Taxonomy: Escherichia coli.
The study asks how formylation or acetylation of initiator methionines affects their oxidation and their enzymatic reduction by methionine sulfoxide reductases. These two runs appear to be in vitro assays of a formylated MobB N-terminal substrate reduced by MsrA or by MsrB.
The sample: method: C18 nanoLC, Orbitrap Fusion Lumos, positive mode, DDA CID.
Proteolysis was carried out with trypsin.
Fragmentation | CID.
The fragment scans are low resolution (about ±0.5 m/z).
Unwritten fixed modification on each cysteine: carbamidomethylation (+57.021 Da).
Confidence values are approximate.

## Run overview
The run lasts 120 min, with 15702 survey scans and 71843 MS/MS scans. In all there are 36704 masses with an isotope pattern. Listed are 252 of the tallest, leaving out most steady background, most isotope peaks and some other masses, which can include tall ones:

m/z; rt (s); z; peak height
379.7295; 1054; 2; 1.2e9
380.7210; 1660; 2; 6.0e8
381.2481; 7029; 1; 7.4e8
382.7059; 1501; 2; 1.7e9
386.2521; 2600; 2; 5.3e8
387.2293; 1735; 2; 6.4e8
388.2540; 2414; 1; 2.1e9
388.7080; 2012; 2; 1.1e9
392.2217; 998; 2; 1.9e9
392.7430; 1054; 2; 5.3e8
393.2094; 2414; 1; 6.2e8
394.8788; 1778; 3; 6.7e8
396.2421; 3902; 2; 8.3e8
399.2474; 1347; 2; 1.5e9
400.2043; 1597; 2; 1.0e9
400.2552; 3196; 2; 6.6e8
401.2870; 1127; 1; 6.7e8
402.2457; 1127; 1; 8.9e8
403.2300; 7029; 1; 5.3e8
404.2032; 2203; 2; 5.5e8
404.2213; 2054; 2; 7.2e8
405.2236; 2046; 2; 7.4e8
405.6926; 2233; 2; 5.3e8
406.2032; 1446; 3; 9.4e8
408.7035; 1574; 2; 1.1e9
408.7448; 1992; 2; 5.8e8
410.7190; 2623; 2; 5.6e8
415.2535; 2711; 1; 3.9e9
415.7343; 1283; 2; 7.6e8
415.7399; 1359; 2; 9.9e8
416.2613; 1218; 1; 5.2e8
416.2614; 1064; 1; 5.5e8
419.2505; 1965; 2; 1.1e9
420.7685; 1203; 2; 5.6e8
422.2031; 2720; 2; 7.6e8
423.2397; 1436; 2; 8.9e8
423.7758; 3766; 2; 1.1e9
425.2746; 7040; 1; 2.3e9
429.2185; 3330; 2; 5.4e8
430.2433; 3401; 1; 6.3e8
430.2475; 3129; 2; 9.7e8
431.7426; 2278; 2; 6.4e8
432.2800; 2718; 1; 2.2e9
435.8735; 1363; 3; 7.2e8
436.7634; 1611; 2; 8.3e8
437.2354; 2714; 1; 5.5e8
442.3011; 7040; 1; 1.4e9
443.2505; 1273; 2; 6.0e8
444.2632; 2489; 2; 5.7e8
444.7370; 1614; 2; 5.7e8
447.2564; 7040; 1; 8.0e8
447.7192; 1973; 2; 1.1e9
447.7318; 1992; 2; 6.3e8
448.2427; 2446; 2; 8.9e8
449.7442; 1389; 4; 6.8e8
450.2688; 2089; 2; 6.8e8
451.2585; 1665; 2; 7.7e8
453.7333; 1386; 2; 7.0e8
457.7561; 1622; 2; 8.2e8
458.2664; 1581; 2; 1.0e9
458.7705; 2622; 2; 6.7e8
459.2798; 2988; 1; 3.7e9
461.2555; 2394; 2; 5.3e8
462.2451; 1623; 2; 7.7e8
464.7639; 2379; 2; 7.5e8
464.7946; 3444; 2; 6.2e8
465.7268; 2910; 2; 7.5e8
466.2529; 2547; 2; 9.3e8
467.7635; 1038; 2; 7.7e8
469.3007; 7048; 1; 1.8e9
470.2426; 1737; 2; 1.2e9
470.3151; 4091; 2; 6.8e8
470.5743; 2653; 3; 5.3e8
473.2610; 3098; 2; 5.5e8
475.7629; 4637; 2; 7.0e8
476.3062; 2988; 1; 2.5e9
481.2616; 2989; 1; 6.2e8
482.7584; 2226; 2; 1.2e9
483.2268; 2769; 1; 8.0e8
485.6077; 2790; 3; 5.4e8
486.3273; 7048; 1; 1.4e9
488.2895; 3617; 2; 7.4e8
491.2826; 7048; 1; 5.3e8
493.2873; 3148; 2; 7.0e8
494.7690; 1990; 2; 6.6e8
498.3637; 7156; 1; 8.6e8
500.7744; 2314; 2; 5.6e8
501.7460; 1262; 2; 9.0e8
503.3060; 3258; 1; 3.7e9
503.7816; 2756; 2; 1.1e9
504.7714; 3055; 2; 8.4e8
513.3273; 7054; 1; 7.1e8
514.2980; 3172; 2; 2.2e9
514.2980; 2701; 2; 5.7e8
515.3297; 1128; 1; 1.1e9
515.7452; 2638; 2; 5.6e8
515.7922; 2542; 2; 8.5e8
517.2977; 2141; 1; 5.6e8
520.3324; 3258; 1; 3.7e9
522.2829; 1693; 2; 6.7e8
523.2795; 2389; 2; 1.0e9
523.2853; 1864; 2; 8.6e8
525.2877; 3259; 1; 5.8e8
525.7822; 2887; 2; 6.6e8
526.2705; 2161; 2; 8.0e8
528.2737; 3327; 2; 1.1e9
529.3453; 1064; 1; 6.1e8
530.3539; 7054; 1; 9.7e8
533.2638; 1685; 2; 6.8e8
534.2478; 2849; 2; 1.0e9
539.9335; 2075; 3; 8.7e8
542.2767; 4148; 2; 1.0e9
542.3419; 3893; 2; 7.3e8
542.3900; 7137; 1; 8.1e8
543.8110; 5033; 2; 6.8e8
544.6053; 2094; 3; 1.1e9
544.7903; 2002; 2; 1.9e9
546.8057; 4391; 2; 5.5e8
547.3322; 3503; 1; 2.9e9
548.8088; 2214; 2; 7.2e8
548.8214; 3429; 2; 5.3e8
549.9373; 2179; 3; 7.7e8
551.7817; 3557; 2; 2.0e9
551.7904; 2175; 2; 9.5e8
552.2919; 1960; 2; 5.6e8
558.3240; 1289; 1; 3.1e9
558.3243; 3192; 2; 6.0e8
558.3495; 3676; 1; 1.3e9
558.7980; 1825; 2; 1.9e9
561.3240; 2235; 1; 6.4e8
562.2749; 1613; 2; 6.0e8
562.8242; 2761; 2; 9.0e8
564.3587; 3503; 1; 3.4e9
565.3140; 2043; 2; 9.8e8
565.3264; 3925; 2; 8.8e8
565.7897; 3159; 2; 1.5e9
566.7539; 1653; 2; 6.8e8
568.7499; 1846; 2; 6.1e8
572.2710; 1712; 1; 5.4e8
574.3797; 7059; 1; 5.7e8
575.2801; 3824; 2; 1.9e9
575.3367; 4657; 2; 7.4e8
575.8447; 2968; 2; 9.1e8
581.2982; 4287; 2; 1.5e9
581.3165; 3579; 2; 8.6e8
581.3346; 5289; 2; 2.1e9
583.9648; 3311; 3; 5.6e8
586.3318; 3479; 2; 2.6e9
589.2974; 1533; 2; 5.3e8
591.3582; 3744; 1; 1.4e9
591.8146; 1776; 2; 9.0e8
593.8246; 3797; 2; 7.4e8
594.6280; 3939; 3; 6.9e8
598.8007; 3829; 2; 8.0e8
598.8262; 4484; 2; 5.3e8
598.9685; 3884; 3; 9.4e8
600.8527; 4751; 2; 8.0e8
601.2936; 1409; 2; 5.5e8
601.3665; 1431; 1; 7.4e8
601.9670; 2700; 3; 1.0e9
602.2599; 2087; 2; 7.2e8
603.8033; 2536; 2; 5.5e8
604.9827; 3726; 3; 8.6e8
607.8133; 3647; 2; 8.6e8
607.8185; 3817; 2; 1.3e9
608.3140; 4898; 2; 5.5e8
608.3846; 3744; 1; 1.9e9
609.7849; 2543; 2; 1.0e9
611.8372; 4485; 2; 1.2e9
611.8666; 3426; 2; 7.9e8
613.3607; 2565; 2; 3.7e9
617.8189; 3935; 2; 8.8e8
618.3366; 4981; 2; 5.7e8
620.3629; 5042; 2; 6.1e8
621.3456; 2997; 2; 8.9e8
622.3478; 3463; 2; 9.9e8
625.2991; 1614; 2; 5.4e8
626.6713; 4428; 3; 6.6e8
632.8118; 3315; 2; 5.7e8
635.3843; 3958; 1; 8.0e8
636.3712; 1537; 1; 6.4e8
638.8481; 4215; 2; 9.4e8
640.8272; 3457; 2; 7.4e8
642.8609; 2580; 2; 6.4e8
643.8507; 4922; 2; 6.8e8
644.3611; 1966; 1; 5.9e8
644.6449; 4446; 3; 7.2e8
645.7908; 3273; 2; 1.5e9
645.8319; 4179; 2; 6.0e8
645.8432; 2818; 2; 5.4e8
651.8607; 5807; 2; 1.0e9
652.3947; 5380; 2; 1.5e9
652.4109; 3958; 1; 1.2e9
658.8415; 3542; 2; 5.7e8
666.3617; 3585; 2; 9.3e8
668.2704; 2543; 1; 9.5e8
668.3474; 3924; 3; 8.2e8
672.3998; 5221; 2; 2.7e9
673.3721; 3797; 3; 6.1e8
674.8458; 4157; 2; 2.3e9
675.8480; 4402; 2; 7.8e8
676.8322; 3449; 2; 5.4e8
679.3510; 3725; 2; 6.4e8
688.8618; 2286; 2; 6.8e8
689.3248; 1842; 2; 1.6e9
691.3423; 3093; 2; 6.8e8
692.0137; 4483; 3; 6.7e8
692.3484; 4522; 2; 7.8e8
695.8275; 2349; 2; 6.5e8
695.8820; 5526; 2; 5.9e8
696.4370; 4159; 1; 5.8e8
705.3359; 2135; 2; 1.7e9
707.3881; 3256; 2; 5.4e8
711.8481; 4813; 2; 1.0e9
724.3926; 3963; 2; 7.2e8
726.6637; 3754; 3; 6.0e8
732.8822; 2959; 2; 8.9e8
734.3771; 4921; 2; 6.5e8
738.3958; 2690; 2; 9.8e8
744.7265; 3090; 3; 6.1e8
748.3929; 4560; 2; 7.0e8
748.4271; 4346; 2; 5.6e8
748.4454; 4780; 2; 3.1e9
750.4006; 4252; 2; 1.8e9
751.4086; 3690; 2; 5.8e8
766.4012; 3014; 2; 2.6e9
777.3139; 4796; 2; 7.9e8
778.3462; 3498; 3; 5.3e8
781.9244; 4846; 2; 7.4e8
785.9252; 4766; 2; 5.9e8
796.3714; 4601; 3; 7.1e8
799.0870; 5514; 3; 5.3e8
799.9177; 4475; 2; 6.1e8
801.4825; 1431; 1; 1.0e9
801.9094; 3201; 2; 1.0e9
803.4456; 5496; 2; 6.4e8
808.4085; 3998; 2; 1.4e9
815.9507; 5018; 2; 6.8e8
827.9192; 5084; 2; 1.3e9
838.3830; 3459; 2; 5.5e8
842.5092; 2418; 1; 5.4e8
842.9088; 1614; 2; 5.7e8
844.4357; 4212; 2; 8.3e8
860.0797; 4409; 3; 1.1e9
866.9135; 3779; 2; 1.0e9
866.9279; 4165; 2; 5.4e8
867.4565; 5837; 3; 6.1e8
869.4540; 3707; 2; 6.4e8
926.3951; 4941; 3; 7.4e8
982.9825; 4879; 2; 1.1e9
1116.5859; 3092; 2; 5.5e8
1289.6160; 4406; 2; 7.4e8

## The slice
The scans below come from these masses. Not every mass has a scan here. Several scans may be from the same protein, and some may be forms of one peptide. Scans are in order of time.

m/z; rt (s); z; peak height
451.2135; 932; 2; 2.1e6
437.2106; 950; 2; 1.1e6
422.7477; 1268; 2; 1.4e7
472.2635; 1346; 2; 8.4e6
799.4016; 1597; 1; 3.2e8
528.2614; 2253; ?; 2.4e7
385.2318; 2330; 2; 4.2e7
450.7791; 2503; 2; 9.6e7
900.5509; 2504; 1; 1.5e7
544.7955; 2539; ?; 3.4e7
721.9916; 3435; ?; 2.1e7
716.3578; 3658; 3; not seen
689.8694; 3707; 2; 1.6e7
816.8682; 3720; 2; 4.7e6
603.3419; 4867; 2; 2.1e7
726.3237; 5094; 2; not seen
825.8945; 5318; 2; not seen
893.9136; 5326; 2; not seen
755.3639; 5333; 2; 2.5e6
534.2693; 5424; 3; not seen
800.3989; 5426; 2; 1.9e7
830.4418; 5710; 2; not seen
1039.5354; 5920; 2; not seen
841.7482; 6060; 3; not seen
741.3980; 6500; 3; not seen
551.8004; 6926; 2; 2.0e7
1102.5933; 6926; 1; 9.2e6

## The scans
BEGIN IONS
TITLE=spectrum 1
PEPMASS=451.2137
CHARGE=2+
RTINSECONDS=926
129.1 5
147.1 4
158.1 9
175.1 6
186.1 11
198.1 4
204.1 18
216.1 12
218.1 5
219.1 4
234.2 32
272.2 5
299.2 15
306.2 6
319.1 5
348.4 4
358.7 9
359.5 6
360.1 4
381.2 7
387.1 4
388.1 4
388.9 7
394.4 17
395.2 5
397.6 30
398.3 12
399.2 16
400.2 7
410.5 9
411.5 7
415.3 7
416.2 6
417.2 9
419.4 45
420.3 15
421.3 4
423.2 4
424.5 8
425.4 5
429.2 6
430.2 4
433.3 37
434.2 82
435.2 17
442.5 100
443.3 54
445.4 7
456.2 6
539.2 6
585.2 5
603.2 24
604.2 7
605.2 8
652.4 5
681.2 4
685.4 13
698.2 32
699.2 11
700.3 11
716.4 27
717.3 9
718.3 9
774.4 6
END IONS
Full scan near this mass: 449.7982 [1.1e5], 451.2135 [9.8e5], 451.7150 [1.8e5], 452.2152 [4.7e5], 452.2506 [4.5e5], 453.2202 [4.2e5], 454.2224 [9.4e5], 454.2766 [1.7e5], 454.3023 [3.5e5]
Best match: NAIM[+15.9949]HDGK
Assignment confidence: near certain, 99%
Protein: Glycine betaine/proline betaine-binding periplasmic protein (proX, P0AFM3)
Annotated peaks: 129.1 (y1-H2O+); 147.1 (y1+); 158.1 (a2+); 186.1 (b2+); 204.1 (y2+); 299.2 (b3+); 319.1 (y3+); 358.7 (y6++); 394.4 (y7++); 429.2 (b4-NH3+); 442.5 (prec-H2O++); 456.2 (y4+); 585.2 (y5-H2O+); 603.2 (y5+); 604.2 (y5+ M+1); 681.2 (b6-NH3+); 698.2 (b6+); 699.2 (b6+ M+1); 716.4 (y6+); 717.3 (y6+ M+1)

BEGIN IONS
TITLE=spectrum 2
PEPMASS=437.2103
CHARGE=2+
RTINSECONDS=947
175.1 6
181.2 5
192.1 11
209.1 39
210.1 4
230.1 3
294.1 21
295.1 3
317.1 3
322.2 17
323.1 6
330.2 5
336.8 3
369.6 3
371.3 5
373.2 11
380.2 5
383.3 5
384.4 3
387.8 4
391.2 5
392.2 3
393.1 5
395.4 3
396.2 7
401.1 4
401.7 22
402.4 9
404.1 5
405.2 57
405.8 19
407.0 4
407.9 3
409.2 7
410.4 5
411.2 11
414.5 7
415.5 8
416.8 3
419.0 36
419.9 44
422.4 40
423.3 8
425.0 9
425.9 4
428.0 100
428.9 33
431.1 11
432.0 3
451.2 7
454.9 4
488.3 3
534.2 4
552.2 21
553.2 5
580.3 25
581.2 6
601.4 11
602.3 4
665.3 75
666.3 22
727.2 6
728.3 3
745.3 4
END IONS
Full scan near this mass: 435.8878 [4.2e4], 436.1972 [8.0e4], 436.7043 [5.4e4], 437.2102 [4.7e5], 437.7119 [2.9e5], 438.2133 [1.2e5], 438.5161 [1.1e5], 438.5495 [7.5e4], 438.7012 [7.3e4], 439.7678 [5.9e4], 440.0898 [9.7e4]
Best match: AHIEEM[+15.9949]K
Assignment confidence: near certain, 99%
Protein: 6-phospho-beta-glucosidase BglA (bglA, Q46829)
Annotated peaks: 181.2 (a2+); 192.1 (b2-NH3+); 209.1 (b2+); 294.1 (y2+); 322.2 (b3+); 401.7 (y6++); 405.2 (y3-H2O+); 428.0 (prec-H2O++); 451.2 (b4+); 534.2 (y4-H2O+); 552.2 (y4+); 553.2 (y4+ M+1); 580.3 (b5+); 581.2 (b5+ M+1); 665.3 (y5+); 666.3 (y5+ M+1); 727.2 (b6+); 728.3 (b6+ M+1)

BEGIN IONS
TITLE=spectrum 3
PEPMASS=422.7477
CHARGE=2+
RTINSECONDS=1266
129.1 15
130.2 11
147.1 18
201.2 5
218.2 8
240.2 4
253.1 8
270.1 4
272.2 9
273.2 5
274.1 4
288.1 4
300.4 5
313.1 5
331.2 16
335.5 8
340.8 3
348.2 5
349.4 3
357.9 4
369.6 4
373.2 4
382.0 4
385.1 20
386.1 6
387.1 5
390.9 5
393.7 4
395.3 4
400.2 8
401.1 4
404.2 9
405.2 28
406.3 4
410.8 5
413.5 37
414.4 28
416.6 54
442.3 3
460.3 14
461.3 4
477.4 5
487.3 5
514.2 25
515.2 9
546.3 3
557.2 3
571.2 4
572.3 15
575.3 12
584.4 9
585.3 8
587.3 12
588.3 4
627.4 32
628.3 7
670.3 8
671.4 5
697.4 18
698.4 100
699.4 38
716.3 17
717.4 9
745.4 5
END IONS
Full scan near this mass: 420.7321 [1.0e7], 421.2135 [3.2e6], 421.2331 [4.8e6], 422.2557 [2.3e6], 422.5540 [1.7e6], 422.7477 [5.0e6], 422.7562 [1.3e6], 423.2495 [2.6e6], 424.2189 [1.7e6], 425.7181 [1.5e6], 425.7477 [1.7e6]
Best match: LRDELAK
Assignment confidence: toss-up, 40%
Runners-up: QGSLLQAK [long shot, 15%]; none of these [toss-up, 45%]
The evidence is split between these peptides.
Annotated peaks (first sequence): 129.1 (y1-H2O+); 147.1 (y1+); 201.2 (y2-NH3+); 218.2 (y2+); 253.1 (b2-NH3+); 270.1 (b2+); 331.2 (y3+); 385.1 (b3+); 386.1 (b3+ M+1); 413.5 (prec-H2O++); 442.3 (y4-H2O+); 460.3 (y4+); 461.3 (y4+ M+1); 514.2 (b4+); 515.2 (b4+ M+1); 557.2 (y5-H2O+); 575.3 (y5+); 627.4 (b5+); 628.3 (b5+ M+1); 698.4 (b6+); 699.4 (b6+ M+1)

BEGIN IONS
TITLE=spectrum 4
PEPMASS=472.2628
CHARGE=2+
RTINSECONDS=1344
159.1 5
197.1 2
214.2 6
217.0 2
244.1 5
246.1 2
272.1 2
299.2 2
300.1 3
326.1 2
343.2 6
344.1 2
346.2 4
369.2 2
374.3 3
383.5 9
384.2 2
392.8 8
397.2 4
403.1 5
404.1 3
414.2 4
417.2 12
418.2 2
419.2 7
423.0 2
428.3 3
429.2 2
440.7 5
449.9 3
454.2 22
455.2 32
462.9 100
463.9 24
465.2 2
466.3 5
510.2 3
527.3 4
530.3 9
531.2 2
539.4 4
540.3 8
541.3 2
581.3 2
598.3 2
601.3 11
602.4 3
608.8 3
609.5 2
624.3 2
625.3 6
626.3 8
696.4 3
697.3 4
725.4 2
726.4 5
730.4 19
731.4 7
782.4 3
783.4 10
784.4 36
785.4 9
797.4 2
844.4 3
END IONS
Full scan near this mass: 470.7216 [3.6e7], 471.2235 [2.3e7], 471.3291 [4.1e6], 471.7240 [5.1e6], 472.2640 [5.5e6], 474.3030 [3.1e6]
Best match: VNEALAAQK
Assignment confidence: near certain, 99%
Protein: Glycine betaine/proline betaine-binding periplasmic protein (proX, P0AFM3)
Annotated peaks: 197.1 (b2-NH3+); 214.2 (b2+); 326.1 (b3-NH3+); 343.2 (b3+); 346.2 (y3+); 397.2 (b4-NH3+); 414.2 (b4+); 417.2 (y4+); 418.2 (y4+ M+1); 462.9 (prec-H2O++); 510.2 (b5-NH3+); 527.3 (b5+); 530.3 (y5+); 531.2 (y5+ M+1); 598.3 (b6+); 601.3 (y6+); 602.4 (y6+ M+1); 730.4 (y7+); 731.4 (y7+ M+1); 797.4 (b8+); 844.4 (y8+)

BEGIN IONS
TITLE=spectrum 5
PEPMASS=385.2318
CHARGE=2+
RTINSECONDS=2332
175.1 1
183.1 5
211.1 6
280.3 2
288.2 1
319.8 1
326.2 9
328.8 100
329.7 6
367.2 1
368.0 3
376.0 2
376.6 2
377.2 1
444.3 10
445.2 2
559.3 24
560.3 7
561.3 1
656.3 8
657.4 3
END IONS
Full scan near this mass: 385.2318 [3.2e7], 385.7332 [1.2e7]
Best match: LDPVIGR
Assignment confidence: long shot, 30%
Runners-up: IPDVGLR [long shot, 25%]; IPALAER [long shot, 10%]; none of these [long shot, 35%]
Protein: Chaperone protein ClpB (clpB, P63285), if the peptide is right
Annotated peaks (first sequence): 175.1 (y1+); 211.1 (b2-H2O+); 326.2 (b3+); 328.8 (y6++); 444.3 (y4+); 445.2 (y4+ M+1); 656.3 (y6+); 657.4 (y6+ M+1)

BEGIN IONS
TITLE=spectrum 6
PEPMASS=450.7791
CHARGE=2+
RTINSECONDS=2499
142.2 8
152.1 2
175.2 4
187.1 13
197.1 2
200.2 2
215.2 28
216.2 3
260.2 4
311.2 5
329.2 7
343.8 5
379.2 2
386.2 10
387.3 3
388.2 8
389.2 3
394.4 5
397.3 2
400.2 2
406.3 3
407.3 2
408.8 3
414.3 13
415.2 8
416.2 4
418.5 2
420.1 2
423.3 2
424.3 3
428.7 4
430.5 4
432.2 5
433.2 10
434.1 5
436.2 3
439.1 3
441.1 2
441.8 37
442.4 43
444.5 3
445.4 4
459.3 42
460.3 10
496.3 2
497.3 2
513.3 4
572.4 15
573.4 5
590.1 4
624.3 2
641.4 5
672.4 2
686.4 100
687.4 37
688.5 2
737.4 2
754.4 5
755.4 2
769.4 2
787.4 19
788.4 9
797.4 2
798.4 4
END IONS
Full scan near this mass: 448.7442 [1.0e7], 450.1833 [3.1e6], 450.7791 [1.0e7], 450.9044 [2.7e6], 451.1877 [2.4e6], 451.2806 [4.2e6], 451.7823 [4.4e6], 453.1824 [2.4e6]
Best match: ITNIAQLK
Assignment confidence: near certain, 99%
Protein: Glycine betaine/proline betaine-binding periplasmic protein (proX, P0AFM3)
Annotated peaks: 187.1 (a2+); 215.2 (b2+); 260.2 (y2+); 311.2 (b3-H2O+); 329.2 (b3+); 343.8 (y6++); 388.2 (y3+); 389.2 (y3+ M+1); 394.4 (y7++); 414.3 (a4+); 424.3 (b4-H2O+); 441.8 (prec-H2O++); 459.3 (y4+); 460.3 (y4+ M+1); 513.3 (b5+); 572.4 (y5+); 573.4 (y5+ M+1); 641.4 (b6+); 686.4 (y6+); 687.4 (y6+ M+1); 754.4 (b7+); 755.4 (b7+ M+1); 787.4 (y7+); 788.4 (y7+ M+1)

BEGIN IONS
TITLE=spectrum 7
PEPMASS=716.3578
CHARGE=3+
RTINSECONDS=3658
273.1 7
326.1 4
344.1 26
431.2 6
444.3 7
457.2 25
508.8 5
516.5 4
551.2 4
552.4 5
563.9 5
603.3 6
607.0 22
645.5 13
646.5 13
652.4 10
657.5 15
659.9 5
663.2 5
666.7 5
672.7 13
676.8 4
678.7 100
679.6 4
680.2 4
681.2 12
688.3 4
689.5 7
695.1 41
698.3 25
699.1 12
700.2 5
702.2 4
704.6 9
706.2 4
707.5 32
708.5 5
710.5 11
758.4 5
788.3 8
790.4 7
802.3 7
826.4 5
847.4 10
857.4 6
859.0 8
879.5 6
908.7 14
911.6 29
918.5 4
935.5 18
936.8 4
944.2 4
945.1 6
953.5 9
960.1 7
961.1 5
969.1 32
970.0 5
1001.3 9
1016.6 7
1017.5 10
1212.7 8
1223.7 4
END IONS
Best match: LPN[+0.9840]GANYGFPVSTM[+15.9949]HIVANK
Assignment confidence: near certain, 98%
Protein: Glycine betaine/proline betaine-binding periplasmic protein (proX, P0AFM3)
Annotated peaks: 326.1 (b3+); 431.2 (y4+); 551.2 (b6-NH3+); 607.0 (y11++); 646.5 (y18+++); 678.7 (y19+++); 681.2 (y6+); 710.5 (prec-H2O+++); 788.3 (b8+); 790.4 (y14++); 802.3 (b15++); 847.4 (y15++); 859.0 (b16++); 908.7 (b17++); 911.6 (y17++ or y8-H2O+); 918.5 (b9-NH3+); 935.5 (b9+); 944.2 (b18++); 969.1 (y18++); 1001.3 (b19++); 1016.6 (y9+); 1017.5 (y19++); 1212.7 (y11+)

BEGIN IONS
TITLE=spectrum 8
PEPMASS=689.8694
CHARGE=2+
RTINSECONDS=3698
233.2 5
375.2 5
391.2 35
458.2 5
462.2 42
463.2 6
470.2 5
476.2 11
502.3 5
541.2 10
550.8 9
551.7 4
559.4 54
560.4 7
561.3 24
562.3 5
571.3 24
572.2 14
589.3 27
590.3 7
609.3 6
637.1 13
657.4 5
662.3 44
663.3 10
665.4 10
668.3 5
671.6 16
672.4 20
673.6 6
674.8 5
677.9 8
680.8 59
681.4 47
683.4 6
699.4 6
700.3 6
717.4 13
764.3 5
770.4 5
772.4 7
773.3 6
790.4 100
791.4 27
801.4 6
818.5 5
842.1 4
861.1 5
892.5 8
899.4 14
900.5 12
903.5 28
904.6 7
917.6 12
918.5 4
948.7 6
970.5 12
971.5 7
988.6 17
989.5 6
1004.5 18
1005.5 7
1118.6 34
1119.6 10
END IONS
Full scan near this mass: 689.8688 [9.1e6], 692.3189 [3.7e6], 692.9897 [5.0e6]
Best match: FLNTLQTVASER
Assignment confidence: near certain, 99%
Protein: Uracil-DNA glycosylase (ung, Q8X444)
Annotated peaks: 233.2 (a2+); 375.2 (b3+); 391.2 (y3+); 458.2 (b4-H2O+); 462.2 (y4+); 463.2 (y4+ M+1); 476.2 (b4+); 550.8 (y10-H2O++); 561.3 (y5+); 562.3 (y5+ M+1); 571.3 (b5-H2O+); 589.3 (b5+); 590.3 (b5+ M+1); 662.3 (y6+); 663.3 (y6+ M+1); 680.8 (prec-H2O++); 699.4 (b6-H2O+); 700.3 (b6-NH3+); 717.4 (b6+); 772.4 (y7-H2O+); 790.4 (y7+); 791.4 (y7+ M+1); 801.4 (b7-NH3+); 818.5 (b7+); 903.5 (y8+); 904.6 (y8+ M+1); 917.6 (b8+); 918.5 (b8+ M+1); 970.5 (b9-H2O+); 988.6 (b9+); 989.5 (b9+ M+1); 1004.5 (y9+); 1005.5 (y9+ M+1); 1118.6 (y10+); 1119.6 (y10+ M+1)

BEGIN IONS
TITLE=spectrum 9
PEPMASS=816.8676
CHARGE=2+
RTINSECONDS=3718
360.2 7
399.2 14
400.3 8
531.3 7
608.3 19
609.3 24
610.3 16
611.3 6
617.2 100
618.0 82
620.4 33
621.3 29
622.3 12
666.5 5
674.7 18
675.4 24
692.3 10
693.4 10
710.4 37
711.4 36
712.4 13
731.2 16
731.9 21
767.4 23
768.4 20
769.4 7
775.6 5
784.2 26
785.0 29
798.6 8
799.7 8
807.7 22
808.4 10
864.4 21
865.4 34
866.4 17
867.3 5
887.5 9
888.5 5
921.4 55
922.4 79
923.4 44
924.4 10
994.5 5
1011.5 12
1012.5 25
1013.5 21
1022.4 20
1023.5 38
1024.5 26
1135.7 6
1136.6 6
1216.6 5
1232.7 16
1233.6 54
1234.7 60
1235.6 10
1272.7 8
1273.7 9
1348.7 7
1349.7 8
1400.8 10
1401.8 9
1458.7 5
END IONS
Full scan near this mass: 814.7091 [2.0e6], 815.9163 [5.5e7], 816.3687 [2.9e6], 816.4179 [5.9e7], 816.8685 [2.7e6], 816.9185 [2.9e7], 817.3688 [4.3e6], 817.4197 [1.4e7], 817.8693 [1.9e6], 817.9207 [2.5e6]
Best match: not identified

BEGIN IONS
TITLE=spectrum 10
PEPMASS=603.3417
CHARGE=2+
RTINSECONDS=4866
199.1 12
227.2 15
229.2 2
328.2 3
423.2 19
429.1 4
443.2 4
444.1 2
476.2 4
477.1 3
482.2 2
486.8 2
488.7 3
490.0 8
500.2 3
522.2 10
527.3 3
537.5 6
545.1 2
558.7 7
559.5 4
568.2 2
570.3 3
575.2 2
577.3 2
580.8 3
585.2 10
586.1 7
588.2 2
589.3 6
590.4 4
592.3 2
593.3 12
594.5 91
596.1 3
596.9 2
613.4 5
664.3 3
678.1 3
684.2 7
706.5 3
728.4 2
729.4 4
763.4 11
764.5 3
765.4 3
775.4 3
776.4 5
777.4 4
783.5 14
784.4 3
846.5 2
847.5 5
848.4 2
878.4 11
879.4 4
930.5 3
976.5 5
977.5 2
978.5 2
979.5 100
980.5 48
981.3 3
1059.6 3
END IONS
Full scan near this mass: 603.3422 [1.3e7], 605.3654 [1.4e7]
Best match: LITDGLAVFEK
Assignment confidence: near certain, 99%
Protein: Aerobic respiration control sensor protein ArcB (arcB, P58363)
Annotated peaks: 199.1 (a2+); 227.2 (b2+); 328.2 (b3+); 423.2 (y3+); 443.2 (b4+); 482.2 (b5-H2O+); 490.0 (y9++); 500.2 (b5+); 522.2 (y4+); 575.2 (y5-H2O+); 593.3 (y5+); 594.5 (prec-H2O++); 613.4 (b6+); 706.5 (y6+); 763.4 (y7+); 764.5 (y7+ M+1); 783.5 (b8+); 784.4 (b8+ M+1); 878.4 (y8+); 879.4 (y8+ M+1); 930.5 (b9+); 979.5 (y9+); 980.5 (y9+ M+1); 1059.6 (b10+)

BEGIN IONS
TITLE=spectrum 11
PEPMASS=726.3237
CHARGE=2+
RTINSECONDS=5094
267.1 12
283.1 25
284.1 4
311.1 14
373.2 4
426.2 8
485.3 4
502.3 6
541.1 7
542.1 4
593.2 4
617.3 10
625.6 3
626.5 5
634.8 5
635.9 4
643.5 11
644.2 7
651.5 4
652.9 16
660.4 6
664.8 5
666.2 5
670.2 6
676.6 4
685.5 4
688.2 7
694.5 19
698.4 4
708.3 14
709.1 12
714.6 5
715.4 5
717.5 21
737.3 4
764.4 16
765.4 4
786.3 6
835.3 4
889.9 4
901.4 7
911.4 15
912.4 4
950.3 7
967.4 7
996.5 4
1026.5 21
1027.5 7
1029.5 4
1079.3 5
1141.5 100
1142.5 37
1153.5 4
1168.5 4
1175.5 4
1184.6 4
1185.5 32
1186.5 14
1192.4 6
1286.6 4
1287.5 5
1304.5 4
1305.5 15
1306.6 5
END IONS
Best match: FYDDM[+15.9949]FDELLK
Assignment confidence: near certain, 99%
Protein: 6-phospho-beta-glucosidase BglA (bglA, Q46829)
Annotated peaks: 283.1 (a2+); 311.1 (b2+); 373.2 (y3+); 426.2 (b3+); 485.3 (y4-NH3+); 502.3 (y4+); 541.1 (b4+); 542.1 (b4+ M+1); 617.3 (y5+); 652.9 (y10++); 670.2 (b5-H2O+); 688.2 (b5+); 717.5 (prec-H2O++); 764.4 (y6+); 765.4 (y6+ M+1); 835.3 (b6+); 911.4 (y7+); 912.4 (y7+ M+1); 950.3 (b7+); 1026.5 (y8+); 1027.5 (y8+ M+1); 1079.3 (b8+); 1141.5 (y9+); 1142.5 (y9+ M+1); 1192.4 (b9+); 1286.6 (y10-H2O+); 1304.5 (y10+); 1305.5 (b10+); 1306.6 (b10+ M+1)

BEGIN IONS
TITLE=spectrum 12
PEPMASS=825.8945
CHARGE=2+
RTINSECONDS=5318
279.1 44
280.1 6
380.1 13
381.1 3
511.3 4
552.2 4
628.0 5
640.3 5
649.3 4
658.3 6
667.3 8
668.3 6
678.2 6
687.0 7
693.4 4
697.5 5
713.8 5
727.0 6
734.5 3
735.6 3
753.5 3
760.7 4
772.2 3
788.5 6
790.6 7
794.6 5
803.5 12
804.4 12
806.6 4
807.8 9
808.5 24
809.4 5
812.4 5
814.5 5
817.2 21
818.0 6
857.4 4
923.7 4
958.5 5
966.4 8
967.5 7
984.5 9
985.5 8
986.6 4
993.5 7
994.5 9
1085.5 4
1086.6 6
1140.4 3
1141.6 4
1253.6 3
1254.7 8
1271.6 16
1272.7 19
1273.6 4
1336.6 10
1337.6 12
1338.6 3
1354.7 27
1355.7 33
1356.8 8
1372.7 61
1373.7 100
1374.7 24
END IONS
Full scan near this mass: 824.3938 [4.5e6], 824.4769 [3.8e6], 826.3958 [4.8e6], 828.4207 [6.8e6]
Best match: EGKPVFYYTWTPY
Assignment confidence: near certain, 99%
Protein: Glycine betaine/proline betaine-binding periplasmic protein (proX, P0AFM3)
Annotated peaks: 279.1 (y2+); 380.1 (y3+); 381.1 (y3+ M+1); 511.3 (b5+); 640.3 (b6-H2O+); 649.3 (y5-H2O+); 658.3 (b6+); 667.3 (y5+); 803.5 (b7-H2O+); 812.4 (y6-H2O+); 817.2 (prec-H2O++); 966.4 (b8-H2O+); 984.5 (b8+); 993.5 (y7+); 1085.5 (b9+); 1140.4 (y8+); 1253.6 (b10-H2O+); 1254.7 (b10-NH3+); 1271.6 (b10+); 1336.6 (y10+); 1354.7 (b11-H2O+); 1355.7 (b11-NH3+); 1356.8 (b11-NH3+ M+1); 1372.7 (b11+)

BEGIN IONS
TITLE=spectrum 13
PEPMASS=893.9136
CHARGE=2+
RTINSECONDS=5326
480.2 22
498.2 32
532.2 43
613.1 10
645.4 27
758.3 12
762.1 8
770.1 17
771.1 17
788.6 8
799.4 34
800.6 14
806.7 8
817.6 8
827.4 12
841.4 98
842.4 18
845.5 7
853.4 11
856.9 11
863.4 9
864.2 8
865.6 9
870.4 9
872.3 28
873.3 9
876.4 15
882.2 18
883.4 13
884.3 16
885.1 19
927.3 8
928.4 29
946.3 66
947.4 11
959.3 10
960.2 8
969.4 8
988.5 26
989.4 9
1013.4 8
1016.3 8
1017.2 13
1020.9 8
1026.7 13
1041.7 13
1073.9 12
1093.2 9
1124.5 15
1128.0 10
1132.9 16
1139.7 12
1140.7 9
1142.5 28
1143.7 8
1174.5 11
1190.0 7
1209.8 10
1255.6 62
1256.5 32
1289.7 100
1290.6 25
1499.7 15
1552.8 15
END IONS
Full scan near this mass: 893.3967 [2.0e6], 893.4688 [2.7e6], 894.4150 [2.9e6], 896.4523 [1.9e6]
Best match: GETPIDWM[+15.9949]PVLPAESE
Assignment confidence: near certain, 99%
Protein: Uracil-DNA glycosylase (ung, Q8X444)
Annotated peaks: 480.2 (b5-H2O+); 498.2 (b5+); 532.2 (y5+); 645.4 (y6+); 799.4 (b7+); 841.4 (y8+); 842.4 (y8+ M+1); 885.1 (prec-H2O++); 928.4 (b8-H2O+); 946.3 (b8+); 947.4 (b8+ M+1); 988.5 (y9+); 989.4 (y9+ M+1); 1124.5 (b10-H2O+); 1142.5 (b10+); 1174.5 (y10+); 1255.6 (b11+); 1256.5 (b11+ M+1); 1289.7 (y11+); 1290.6 (y11+ M+1); 1499.7 (y13+); 1552.8 (b14+)

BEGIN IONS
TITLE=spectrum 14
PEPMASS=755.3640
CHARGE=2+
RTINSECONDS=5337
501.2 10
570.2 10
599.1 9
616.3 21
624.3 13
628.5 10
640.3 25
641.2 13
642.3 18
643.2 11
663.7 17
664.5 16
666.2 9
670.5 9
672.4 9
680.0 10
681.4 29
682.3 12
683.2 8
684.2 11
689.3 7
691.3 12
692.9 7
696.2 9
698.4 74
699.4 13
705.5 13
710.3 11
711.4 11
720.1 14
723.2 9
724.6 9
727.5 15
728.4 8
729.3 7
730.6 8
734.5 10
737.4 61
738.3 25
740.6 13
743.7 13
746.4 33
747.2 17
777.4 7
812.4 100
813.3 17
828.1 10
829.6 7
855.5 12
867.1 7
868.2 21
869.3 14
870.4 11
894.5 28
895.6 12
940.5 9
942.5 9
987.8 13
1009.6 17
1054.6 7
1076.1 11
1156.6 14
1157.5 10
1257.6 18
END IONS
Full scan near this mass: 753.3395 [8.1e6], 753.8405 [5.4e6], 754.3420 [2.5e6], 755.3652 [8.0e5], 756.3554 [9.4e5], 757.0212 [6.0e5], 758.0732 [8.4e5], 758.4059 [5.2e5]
Best match: VQLDNQPVDFTSF
Assignment confidence: near certain, 99%
Protein: Aerobic respiration control sensor protein ArcB (arcB, P58363)
Annotated peaks: 501.2 (y4+); 570.2 (b5+); 616.3 (y5+); 698.4 (b6+); 699.4 (b6+ M+1); 746.4 (prec-H2O++); 777.4 (b7-H2O+); 812.4 (y7+); 813.3 (y7+ M+1); 894.5 (b8+); 895.6 (b8+ M+1); 940.5 (y8+); 1009.6 (b9+); 1054.6 (y9+); 1156.6 (b10+); 1157.5 (b10+ M+1); 1257.6 (b11+)

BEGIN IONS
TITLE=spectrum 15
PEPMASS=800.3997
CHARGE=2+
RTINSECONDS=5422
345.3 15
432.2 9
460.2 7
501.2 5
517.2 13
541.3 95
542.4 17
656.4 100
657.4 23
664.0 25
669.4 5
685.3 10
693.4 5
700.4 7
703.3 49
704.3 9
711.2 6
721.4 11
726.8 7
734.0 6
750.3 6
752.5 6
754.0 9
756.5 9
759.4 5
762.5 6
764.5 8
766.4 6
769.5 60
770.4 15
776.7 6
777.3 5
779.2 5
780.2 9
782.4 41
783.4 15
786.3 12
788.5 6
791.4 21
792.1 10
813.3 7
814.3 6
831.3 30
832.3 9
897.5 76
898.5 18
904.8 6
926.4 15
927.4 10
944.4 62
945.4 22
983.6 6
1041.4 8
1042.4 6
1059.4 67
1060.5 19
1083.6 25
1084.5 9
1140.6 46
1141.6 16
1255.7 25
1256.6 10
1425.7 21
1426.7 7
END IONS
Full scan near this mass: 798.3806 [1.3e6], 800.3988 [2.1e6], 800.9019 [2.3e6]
Best match: ASDWGWQIDPVGLR
Assignment confidence: near certain, 99%
Protein: 6-phospho-beta-glucosidase BglA (bglA, Q46829)
Annotated peaks: 345.3 (y3+); 432.2 (a4+); 460.2 (b4+); 517.2 (b5+); 541.3 (y5+); 542.4 (y5+ M+1); 656.4 (y6+); 657.4 (y6+ M+1); 664.0 (y11++); 685.3 (b6-H2O+); 703.3 (b6+); 704.3 (b6+ M+1); 721.4 (y12++); 752.5 (y7-NH3+); 769.5 (y7+); 770.4 (y7+ M+1); 791.4 (prec-H2O++); 813.3 (b7-H2O+); 831.3 (b7+); 832.3 (b7+ M+1); 897.5 (y8+); 898.5 (y8+ M+1); 926.4 (b8-H2O+); 944.4 (b8+); 945.4 (b8+ M+1); 1041.4 (b9-H2O+); 1059.4 (b9+); 1060.5 (b9+ M+1); 1083.6 (y9+); 1084.5 (y9+ M+1); 1140.6 (y10+); 1141.6 (y10+ M+1); 1255.7 (b11+); 1256.6 (b11+ M+1); 1425.7 (b13+); 1426.7 (b13+ M+1)

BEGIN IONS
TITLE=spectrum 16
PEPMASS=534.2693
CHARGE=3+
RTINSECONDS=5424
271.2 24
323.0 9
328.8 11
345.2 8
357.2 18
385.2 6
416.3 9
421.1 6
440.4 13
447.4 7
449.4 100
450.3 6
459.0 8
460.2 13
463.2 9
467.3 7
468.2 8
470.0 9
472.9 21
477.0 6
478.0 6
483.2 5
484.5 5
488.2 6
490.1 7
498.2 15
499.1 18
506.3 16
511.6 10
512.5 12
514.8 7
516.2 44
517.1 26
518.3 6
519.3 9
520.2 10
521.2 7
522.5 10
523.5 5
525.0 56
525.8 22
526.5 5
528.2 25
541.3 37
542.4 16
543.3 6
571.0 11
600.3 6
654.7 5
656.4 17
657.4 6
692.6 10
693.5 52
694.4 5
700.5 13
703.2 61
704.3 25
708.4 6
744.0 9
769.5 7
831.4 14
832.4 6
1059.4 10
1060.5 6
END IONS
Best match: ASDWGWQIDPVGLR via the M+1 peak
Assignment confidence: near certain, 99%
Protein: 6-phospho-beta-glucosidase BglA (bglA, Q46829)
Annotated peaks: 271.2 (y5++ or y2-NH3+); 328.8 (y6++); 345.2 (y3+); 385.2 (y7++); 416.3 (b7++); 440.4 (y8-H2O++); 449.4 (y8++); 460.2 (b4+); 472.9 (b8++); 499.1 (b5-H2O+); 528.2 (prec-H2O+++); 541.3 (y5+); 571.0 (y10++); 656.4 (y6+); 657.4 (y6+ M+1); 703.2 (b6+); 704.3 (b6+ M+1); 769.5 (y7+); 831.4 (b7+); 832.4 (b7+ M+1); 1059.4 (b9+); 1060.5 (b9+ M+1)

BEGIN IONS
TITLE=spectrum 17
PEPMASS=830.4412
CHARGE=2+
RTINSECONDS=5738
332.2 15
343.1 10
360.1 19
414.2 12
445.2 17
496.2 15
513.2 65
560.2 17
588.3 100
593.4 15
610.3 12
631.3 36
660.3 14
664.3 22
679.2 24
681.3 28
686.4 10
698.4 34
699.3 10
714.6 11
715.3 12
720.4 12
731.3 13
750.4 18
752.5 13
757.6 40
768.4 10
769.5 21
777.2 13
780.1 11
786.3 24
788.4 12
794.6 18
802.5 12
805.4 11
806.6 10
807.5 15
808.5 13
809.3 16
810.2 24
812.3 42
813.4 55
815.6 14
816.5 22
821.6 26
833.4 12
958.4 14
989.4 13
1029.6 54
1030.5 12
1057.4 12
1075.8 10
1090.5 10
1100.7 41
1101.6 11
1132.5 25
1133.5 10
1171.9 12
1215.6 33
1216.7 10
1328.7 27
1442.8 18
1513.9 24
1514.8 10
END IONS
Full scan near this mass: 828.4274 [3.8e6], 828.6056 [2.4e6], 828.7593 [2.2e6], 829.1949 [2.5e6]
Best match: LFAIM[+15.9949]QLPVADINAQ
Assignment confidence: near certain, 99%
Protein: Glycine betaine/proline betaine-binding periplasmic protein (proX, P0AFM3)
Annotated peaks: 332.2 (y3+ or b3+); 445.2 (y4+ or b4+); 560.2 (y5+); 631.3 (y6+); 720.4 (b6+); 805.4 (a7+); 816.5 (b7-NH3+); 821.6 (prec-H2O++); 833.4 (b7+); 1029.6 (b9+); 1030.5 (b9+ M+1); 1100.7 (b10+); 1101.6 (b10+ M+1); 1215.6 (y11+); 1216.7 (y11+ M+1); 1328.7 (y12+ or b12+); 1442.8 (b13+); 1513.9 (b14+); 1514.8 (b14+ M+1)

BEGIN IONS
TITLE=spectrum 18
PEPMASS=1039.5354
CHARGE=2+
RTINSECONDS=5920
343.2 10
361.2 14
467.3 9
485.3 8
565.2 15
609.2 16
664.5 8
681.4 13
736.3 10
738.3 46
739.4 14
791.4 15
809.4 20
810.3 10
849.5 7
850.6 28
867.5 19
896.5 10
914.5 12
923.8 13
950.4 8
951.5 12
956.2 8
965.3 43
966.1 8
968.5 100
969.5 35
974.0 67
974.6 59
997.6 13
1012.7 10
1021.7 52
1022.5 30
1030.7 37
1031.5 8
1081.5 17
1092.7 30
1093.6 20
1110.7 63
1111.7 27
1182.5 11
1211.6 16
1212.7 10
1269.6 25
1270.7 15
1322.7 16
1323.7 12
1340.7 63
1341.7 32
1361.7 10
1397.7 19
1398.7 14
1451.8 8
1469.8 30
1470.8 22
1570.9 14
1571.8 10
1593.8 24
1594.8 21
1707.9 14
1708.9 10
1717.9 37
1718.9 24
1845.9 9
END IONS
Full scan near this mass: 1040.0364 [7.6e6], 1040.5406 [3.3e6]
Best match: GITVNPVQSTITEETFQTL
Assignment confidence: near certain, 99%
Protein: Glycine betaine/proline betaine-binding periplasmic protein (proX, P0AFM3)
Annotated peaks: 343.2 (a4+ or y3-H2O+); 361.2 (y3+); 467.3 (b5-H2O+); 485.3 (b5+); 565.2 (b6-NH3+); 609.2 (y5+); 664.5 (b7-NH3+); 681.4 (b7+); 738.3 (y6+); 739.4 (y6+ M+1); 791.4 (b8-H2O+); 809.4 (b8+); 810.3 (b8+ M+1); 849.5 (y7-H2O+); 867.5 (y7+); 896.5 (b9+); 950.4 (y8-H2O+); 951.5 (y8-NH3+); 968.5 (y8+); 969.5 (y8+ M+1); 997.6 (b10+); 1030.7 (prec-H2O++); 1081.5 (y9+); 1092.7 (b11-H2O+); 1110.7 (b11+); 1111.7 (b11+ M+1); 1182.5 (y10+); 1211.6 (b12+); 1212.7 (b12+ M+1); 1269.6 (y11+); 1270.7 (y11+ M+1); 1322.7 (b13-H2O+); 1340.7 (b13+); 1341.7 (b13+ M+1); 1397.7 (y12+); 1398.7 (y12+ M+1); 1451.8 (b14-H2O+); 1469.8 (b14+); 1470.8 (b14+ M+1); 1570.9 (b15+); 1571.8 (b15+ M+1); 1593.8 (y14+); 1594.8 (y14+ M+1); 1707.9 (y15+); 1708.9 (y15+ M+1); 1717.9 (b16+); 1718.9 (b16+ M+1); 1845.9 (b17+)

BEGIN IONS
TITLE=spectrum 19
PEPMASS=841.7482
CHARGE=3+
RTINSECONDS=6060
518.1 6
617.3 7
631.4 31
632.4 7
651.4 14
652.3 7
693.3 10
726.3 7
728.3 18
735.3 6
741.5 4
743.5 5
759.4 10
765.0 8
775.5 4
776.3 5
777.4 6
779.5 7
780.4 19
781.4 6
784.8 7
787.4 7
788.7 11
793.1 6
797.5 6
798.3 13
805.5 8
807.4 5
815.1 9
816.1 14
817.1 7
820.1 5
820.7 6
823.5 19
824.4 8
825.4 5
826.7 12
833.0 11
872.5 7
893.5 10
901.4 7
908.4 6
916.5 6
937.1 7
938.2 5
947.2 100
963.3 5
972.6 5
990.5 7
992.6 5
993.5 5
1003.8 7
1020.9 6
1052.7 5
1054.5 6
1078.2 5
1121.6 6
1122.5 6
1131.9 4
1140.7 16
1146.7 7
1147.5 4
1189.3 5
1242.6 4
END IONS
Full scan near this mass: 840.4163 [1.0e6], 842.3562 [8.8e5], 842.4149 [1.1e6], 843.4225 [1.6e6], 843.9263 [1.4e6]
Best match: M[+15.9949]EQILPWQNM[+15.9949]VEVIEPFYPK
Assignment confidence: near certain, 99%
Protein: Transposase InsH for insertion sequence element IS5A (insH1, P0CE49) (or a close relative)
Annotated peaks: 631.4 (b5+); 632.4 (b5+ M+1); 651.4 (y5+); 728.3 (b6+); 741.5 (y12++); 780.4 (y6+); 781.4 (y6+ M+1); 805.5 (y13++); 816.1 (b13++); 893.5 (y7+); 947.2 (y15++); 992.6 (y8+); 1121.6 (y9+); 1140.7 (b18++)

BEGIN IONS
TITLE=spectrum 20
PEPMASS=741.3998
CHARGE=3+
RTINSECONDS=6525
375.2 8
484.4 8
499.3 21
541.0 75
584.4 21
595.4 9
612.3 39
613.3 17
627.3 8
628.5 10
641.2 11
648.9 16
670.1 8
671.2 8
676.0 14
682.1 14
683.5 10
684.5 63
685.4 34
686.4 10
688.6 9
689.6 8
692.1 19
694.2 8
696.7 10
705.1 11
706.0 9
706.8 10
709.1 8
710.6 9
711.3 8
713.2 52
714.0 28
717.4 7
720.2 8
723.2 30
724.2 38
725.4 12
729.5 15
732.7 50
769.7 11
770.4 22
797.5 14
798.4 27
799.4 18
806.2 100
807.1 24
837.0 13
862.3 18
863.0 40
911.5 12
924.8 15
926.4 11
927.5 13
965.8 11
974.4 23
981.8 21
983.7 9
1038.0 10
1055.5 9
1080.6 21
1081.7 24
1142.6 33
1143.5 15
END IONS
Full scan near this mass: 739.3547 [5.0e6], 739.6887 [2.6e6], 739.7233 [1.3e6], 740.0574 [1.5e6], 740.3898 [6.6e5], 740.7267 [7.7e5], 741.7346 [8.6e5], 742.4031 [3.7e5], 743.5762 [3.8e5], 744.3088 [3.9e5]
Best match: AAQDIIWQESPWIPLVVEK
Assignment confidence: near certain, 99%
Protein: Glutathione-binding protein GsiB (gsiB, Q8X6V9)
Annotated peaks: 375.2 (y3+); 499.3 (b5+); 541.0 (y9++); 584.4 (y10++ or a6+); 595.4 (b6-NH3+); 612.3 (b6+); 613.3 (b6+ M+1); 648.9 (y11++); 684.5 (y6+); 685.4 (y6+ M+1); 713.2 (y12++ or b12++); 797.5 (y7+); 798.4 (b7+); 806.2 (y13++); 924.8 (b16++); 926.4 (b8+); 983.7 (y8+); 1055.5 (b9+); 1142.6 (b10+); 1143.5 (b10+ M+1)

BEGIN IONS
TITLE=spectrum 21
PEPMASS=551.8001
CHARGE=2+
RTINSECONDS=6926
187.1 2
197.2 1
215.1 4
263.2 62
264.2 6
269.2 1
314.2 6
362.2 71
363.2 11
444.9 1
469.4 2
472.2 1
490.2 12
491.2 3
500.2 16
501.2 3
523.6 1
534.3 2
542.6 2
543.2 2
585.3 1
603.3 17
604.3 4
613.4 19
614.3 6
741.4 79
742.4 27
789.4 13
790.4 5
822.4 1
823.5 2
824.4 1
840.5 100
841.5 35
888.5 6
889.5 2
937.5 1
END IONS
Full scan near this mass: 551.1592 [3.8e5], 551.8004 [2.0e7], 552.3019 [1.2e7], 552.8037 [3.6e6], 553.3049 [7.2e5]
Best match: DVVWLQVPF
Assignment confidence: near certain, 99%
Protein: Glycine betaine/proline betaine-binding periplasmic protein (proX, P0AFM3)
Annotated peaks: 187.1 (a2+); 215.1 (b2+); 263.2 (y2+); 314.2 (b3+); 362.2 (y3+); 363.2 (y3+ M+1); 490.2 (y4+); 491.2 (y4+ M+1); 500.2 (b4+); 501.2 (b4+ M+1); 603.3 (y5+); 604.3 (y5+ M+1); 613.4 (b5+); 614.3 (b5+ M+1); 741.4 (b6+); 742.4 (b6+ M+1); 789.4 (y6+); 790.4 (y6+ M+1); 822.4 (b7-H2O+); 823.5 (b7-NH3+); 824.4 (b7-NH3+ M+1); 840.5 (b7+); 841.5 (b7+ M+1); 888.5 (y7+); 889.5 (y7+ M+1); 937.5 (b8+)

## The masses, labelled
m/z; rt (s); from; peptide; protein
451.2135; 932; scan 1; NAIM[+15.9949]HDGK; proX
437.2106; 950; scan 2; AHIEEM[+15.9949]K; bglA
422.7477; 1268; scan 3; LRDELAK (only a guess); -
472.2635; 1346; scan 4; VNEALAAQK; proX
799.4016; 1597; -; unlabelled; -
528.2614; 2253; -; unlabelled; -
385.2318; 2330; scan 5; LDPVIGR (only a guess); clpB, if the peptide is right
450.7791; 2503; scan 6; ITNIAQLK; proX
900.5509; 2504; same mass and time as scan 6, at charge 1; ITNIAQLK; proX
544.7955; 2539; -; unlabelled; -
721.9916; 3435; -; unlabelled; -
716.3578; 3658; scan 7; LPN[+0.9840]GANYGFPVSTM[+15.9949]HIVANK; proX
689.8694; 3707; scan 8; FLNTLQTVASER; ung
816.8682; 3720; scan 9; unlabelled; -
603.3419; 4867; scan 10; LITDGLAVFEK; arcB
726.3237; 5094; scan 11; FYDDM[+15.9949]FDELLK; bglA
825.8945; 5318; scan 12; EGKPVFYYTWTPY; proX
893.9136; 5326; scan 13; GETPIDWM[+15.9949]PVLPAESE; ung
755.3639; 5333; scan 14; VQLDNQPVDFTSF; arcB
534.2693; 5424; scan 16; ASDWGWQIDPVGLR via the M+1 peak; bglA
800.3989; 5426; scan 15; ASDWGWQIDPVGLR; bglA
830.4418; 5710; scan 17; LFAIM[+15.9949]QLPVADINAQ; proX
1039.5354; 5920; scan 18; GITVNPVQSTITEETFQTL; proX
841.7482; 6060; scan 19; M[+15.9949]EQILPWQNM[+15.9949]VEVIEPFYPK; insH1 (or a close relative)
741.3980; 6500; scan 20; AAQDIIWQESPWIPLVVEK; gsiB
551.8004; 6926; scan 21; DVVWLQVPF; proX
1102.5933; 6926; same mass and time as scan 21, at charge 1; DVVWLQVPF; proX

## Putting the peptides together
- Scans 1, 4, 6, 7, 12, 17, 18 and 21: 8 peptides of Glycine betaine/proline betaine-binding periplasmic protein (proX, P0AFM3). These scans cover residues 28-46, 129-136, 200-212, 223-231, 244-263, 275-297 and 322-330 of its 330 residues.
- Scans 2, 11, 15 and 16: 3 peptides of 6-phospho-beta-glucosidase BglA (bglA, Q46829). These scans cover residues 113-123, 346-359 and 403-409 of its 479 residues.
- Scans 8 and 13: 2 peptides of Uracil-DNA glycosylase (ung, Q8X444). These scans cover residues 20-31 and 214-229 of its 229 residues.
- Scans 10 and 14: 2 peptides of Aerobic respiration control sensor protein ArcB (arcB, P58363). These scans cover residues 349-361 and 681-691 of its 778 residues.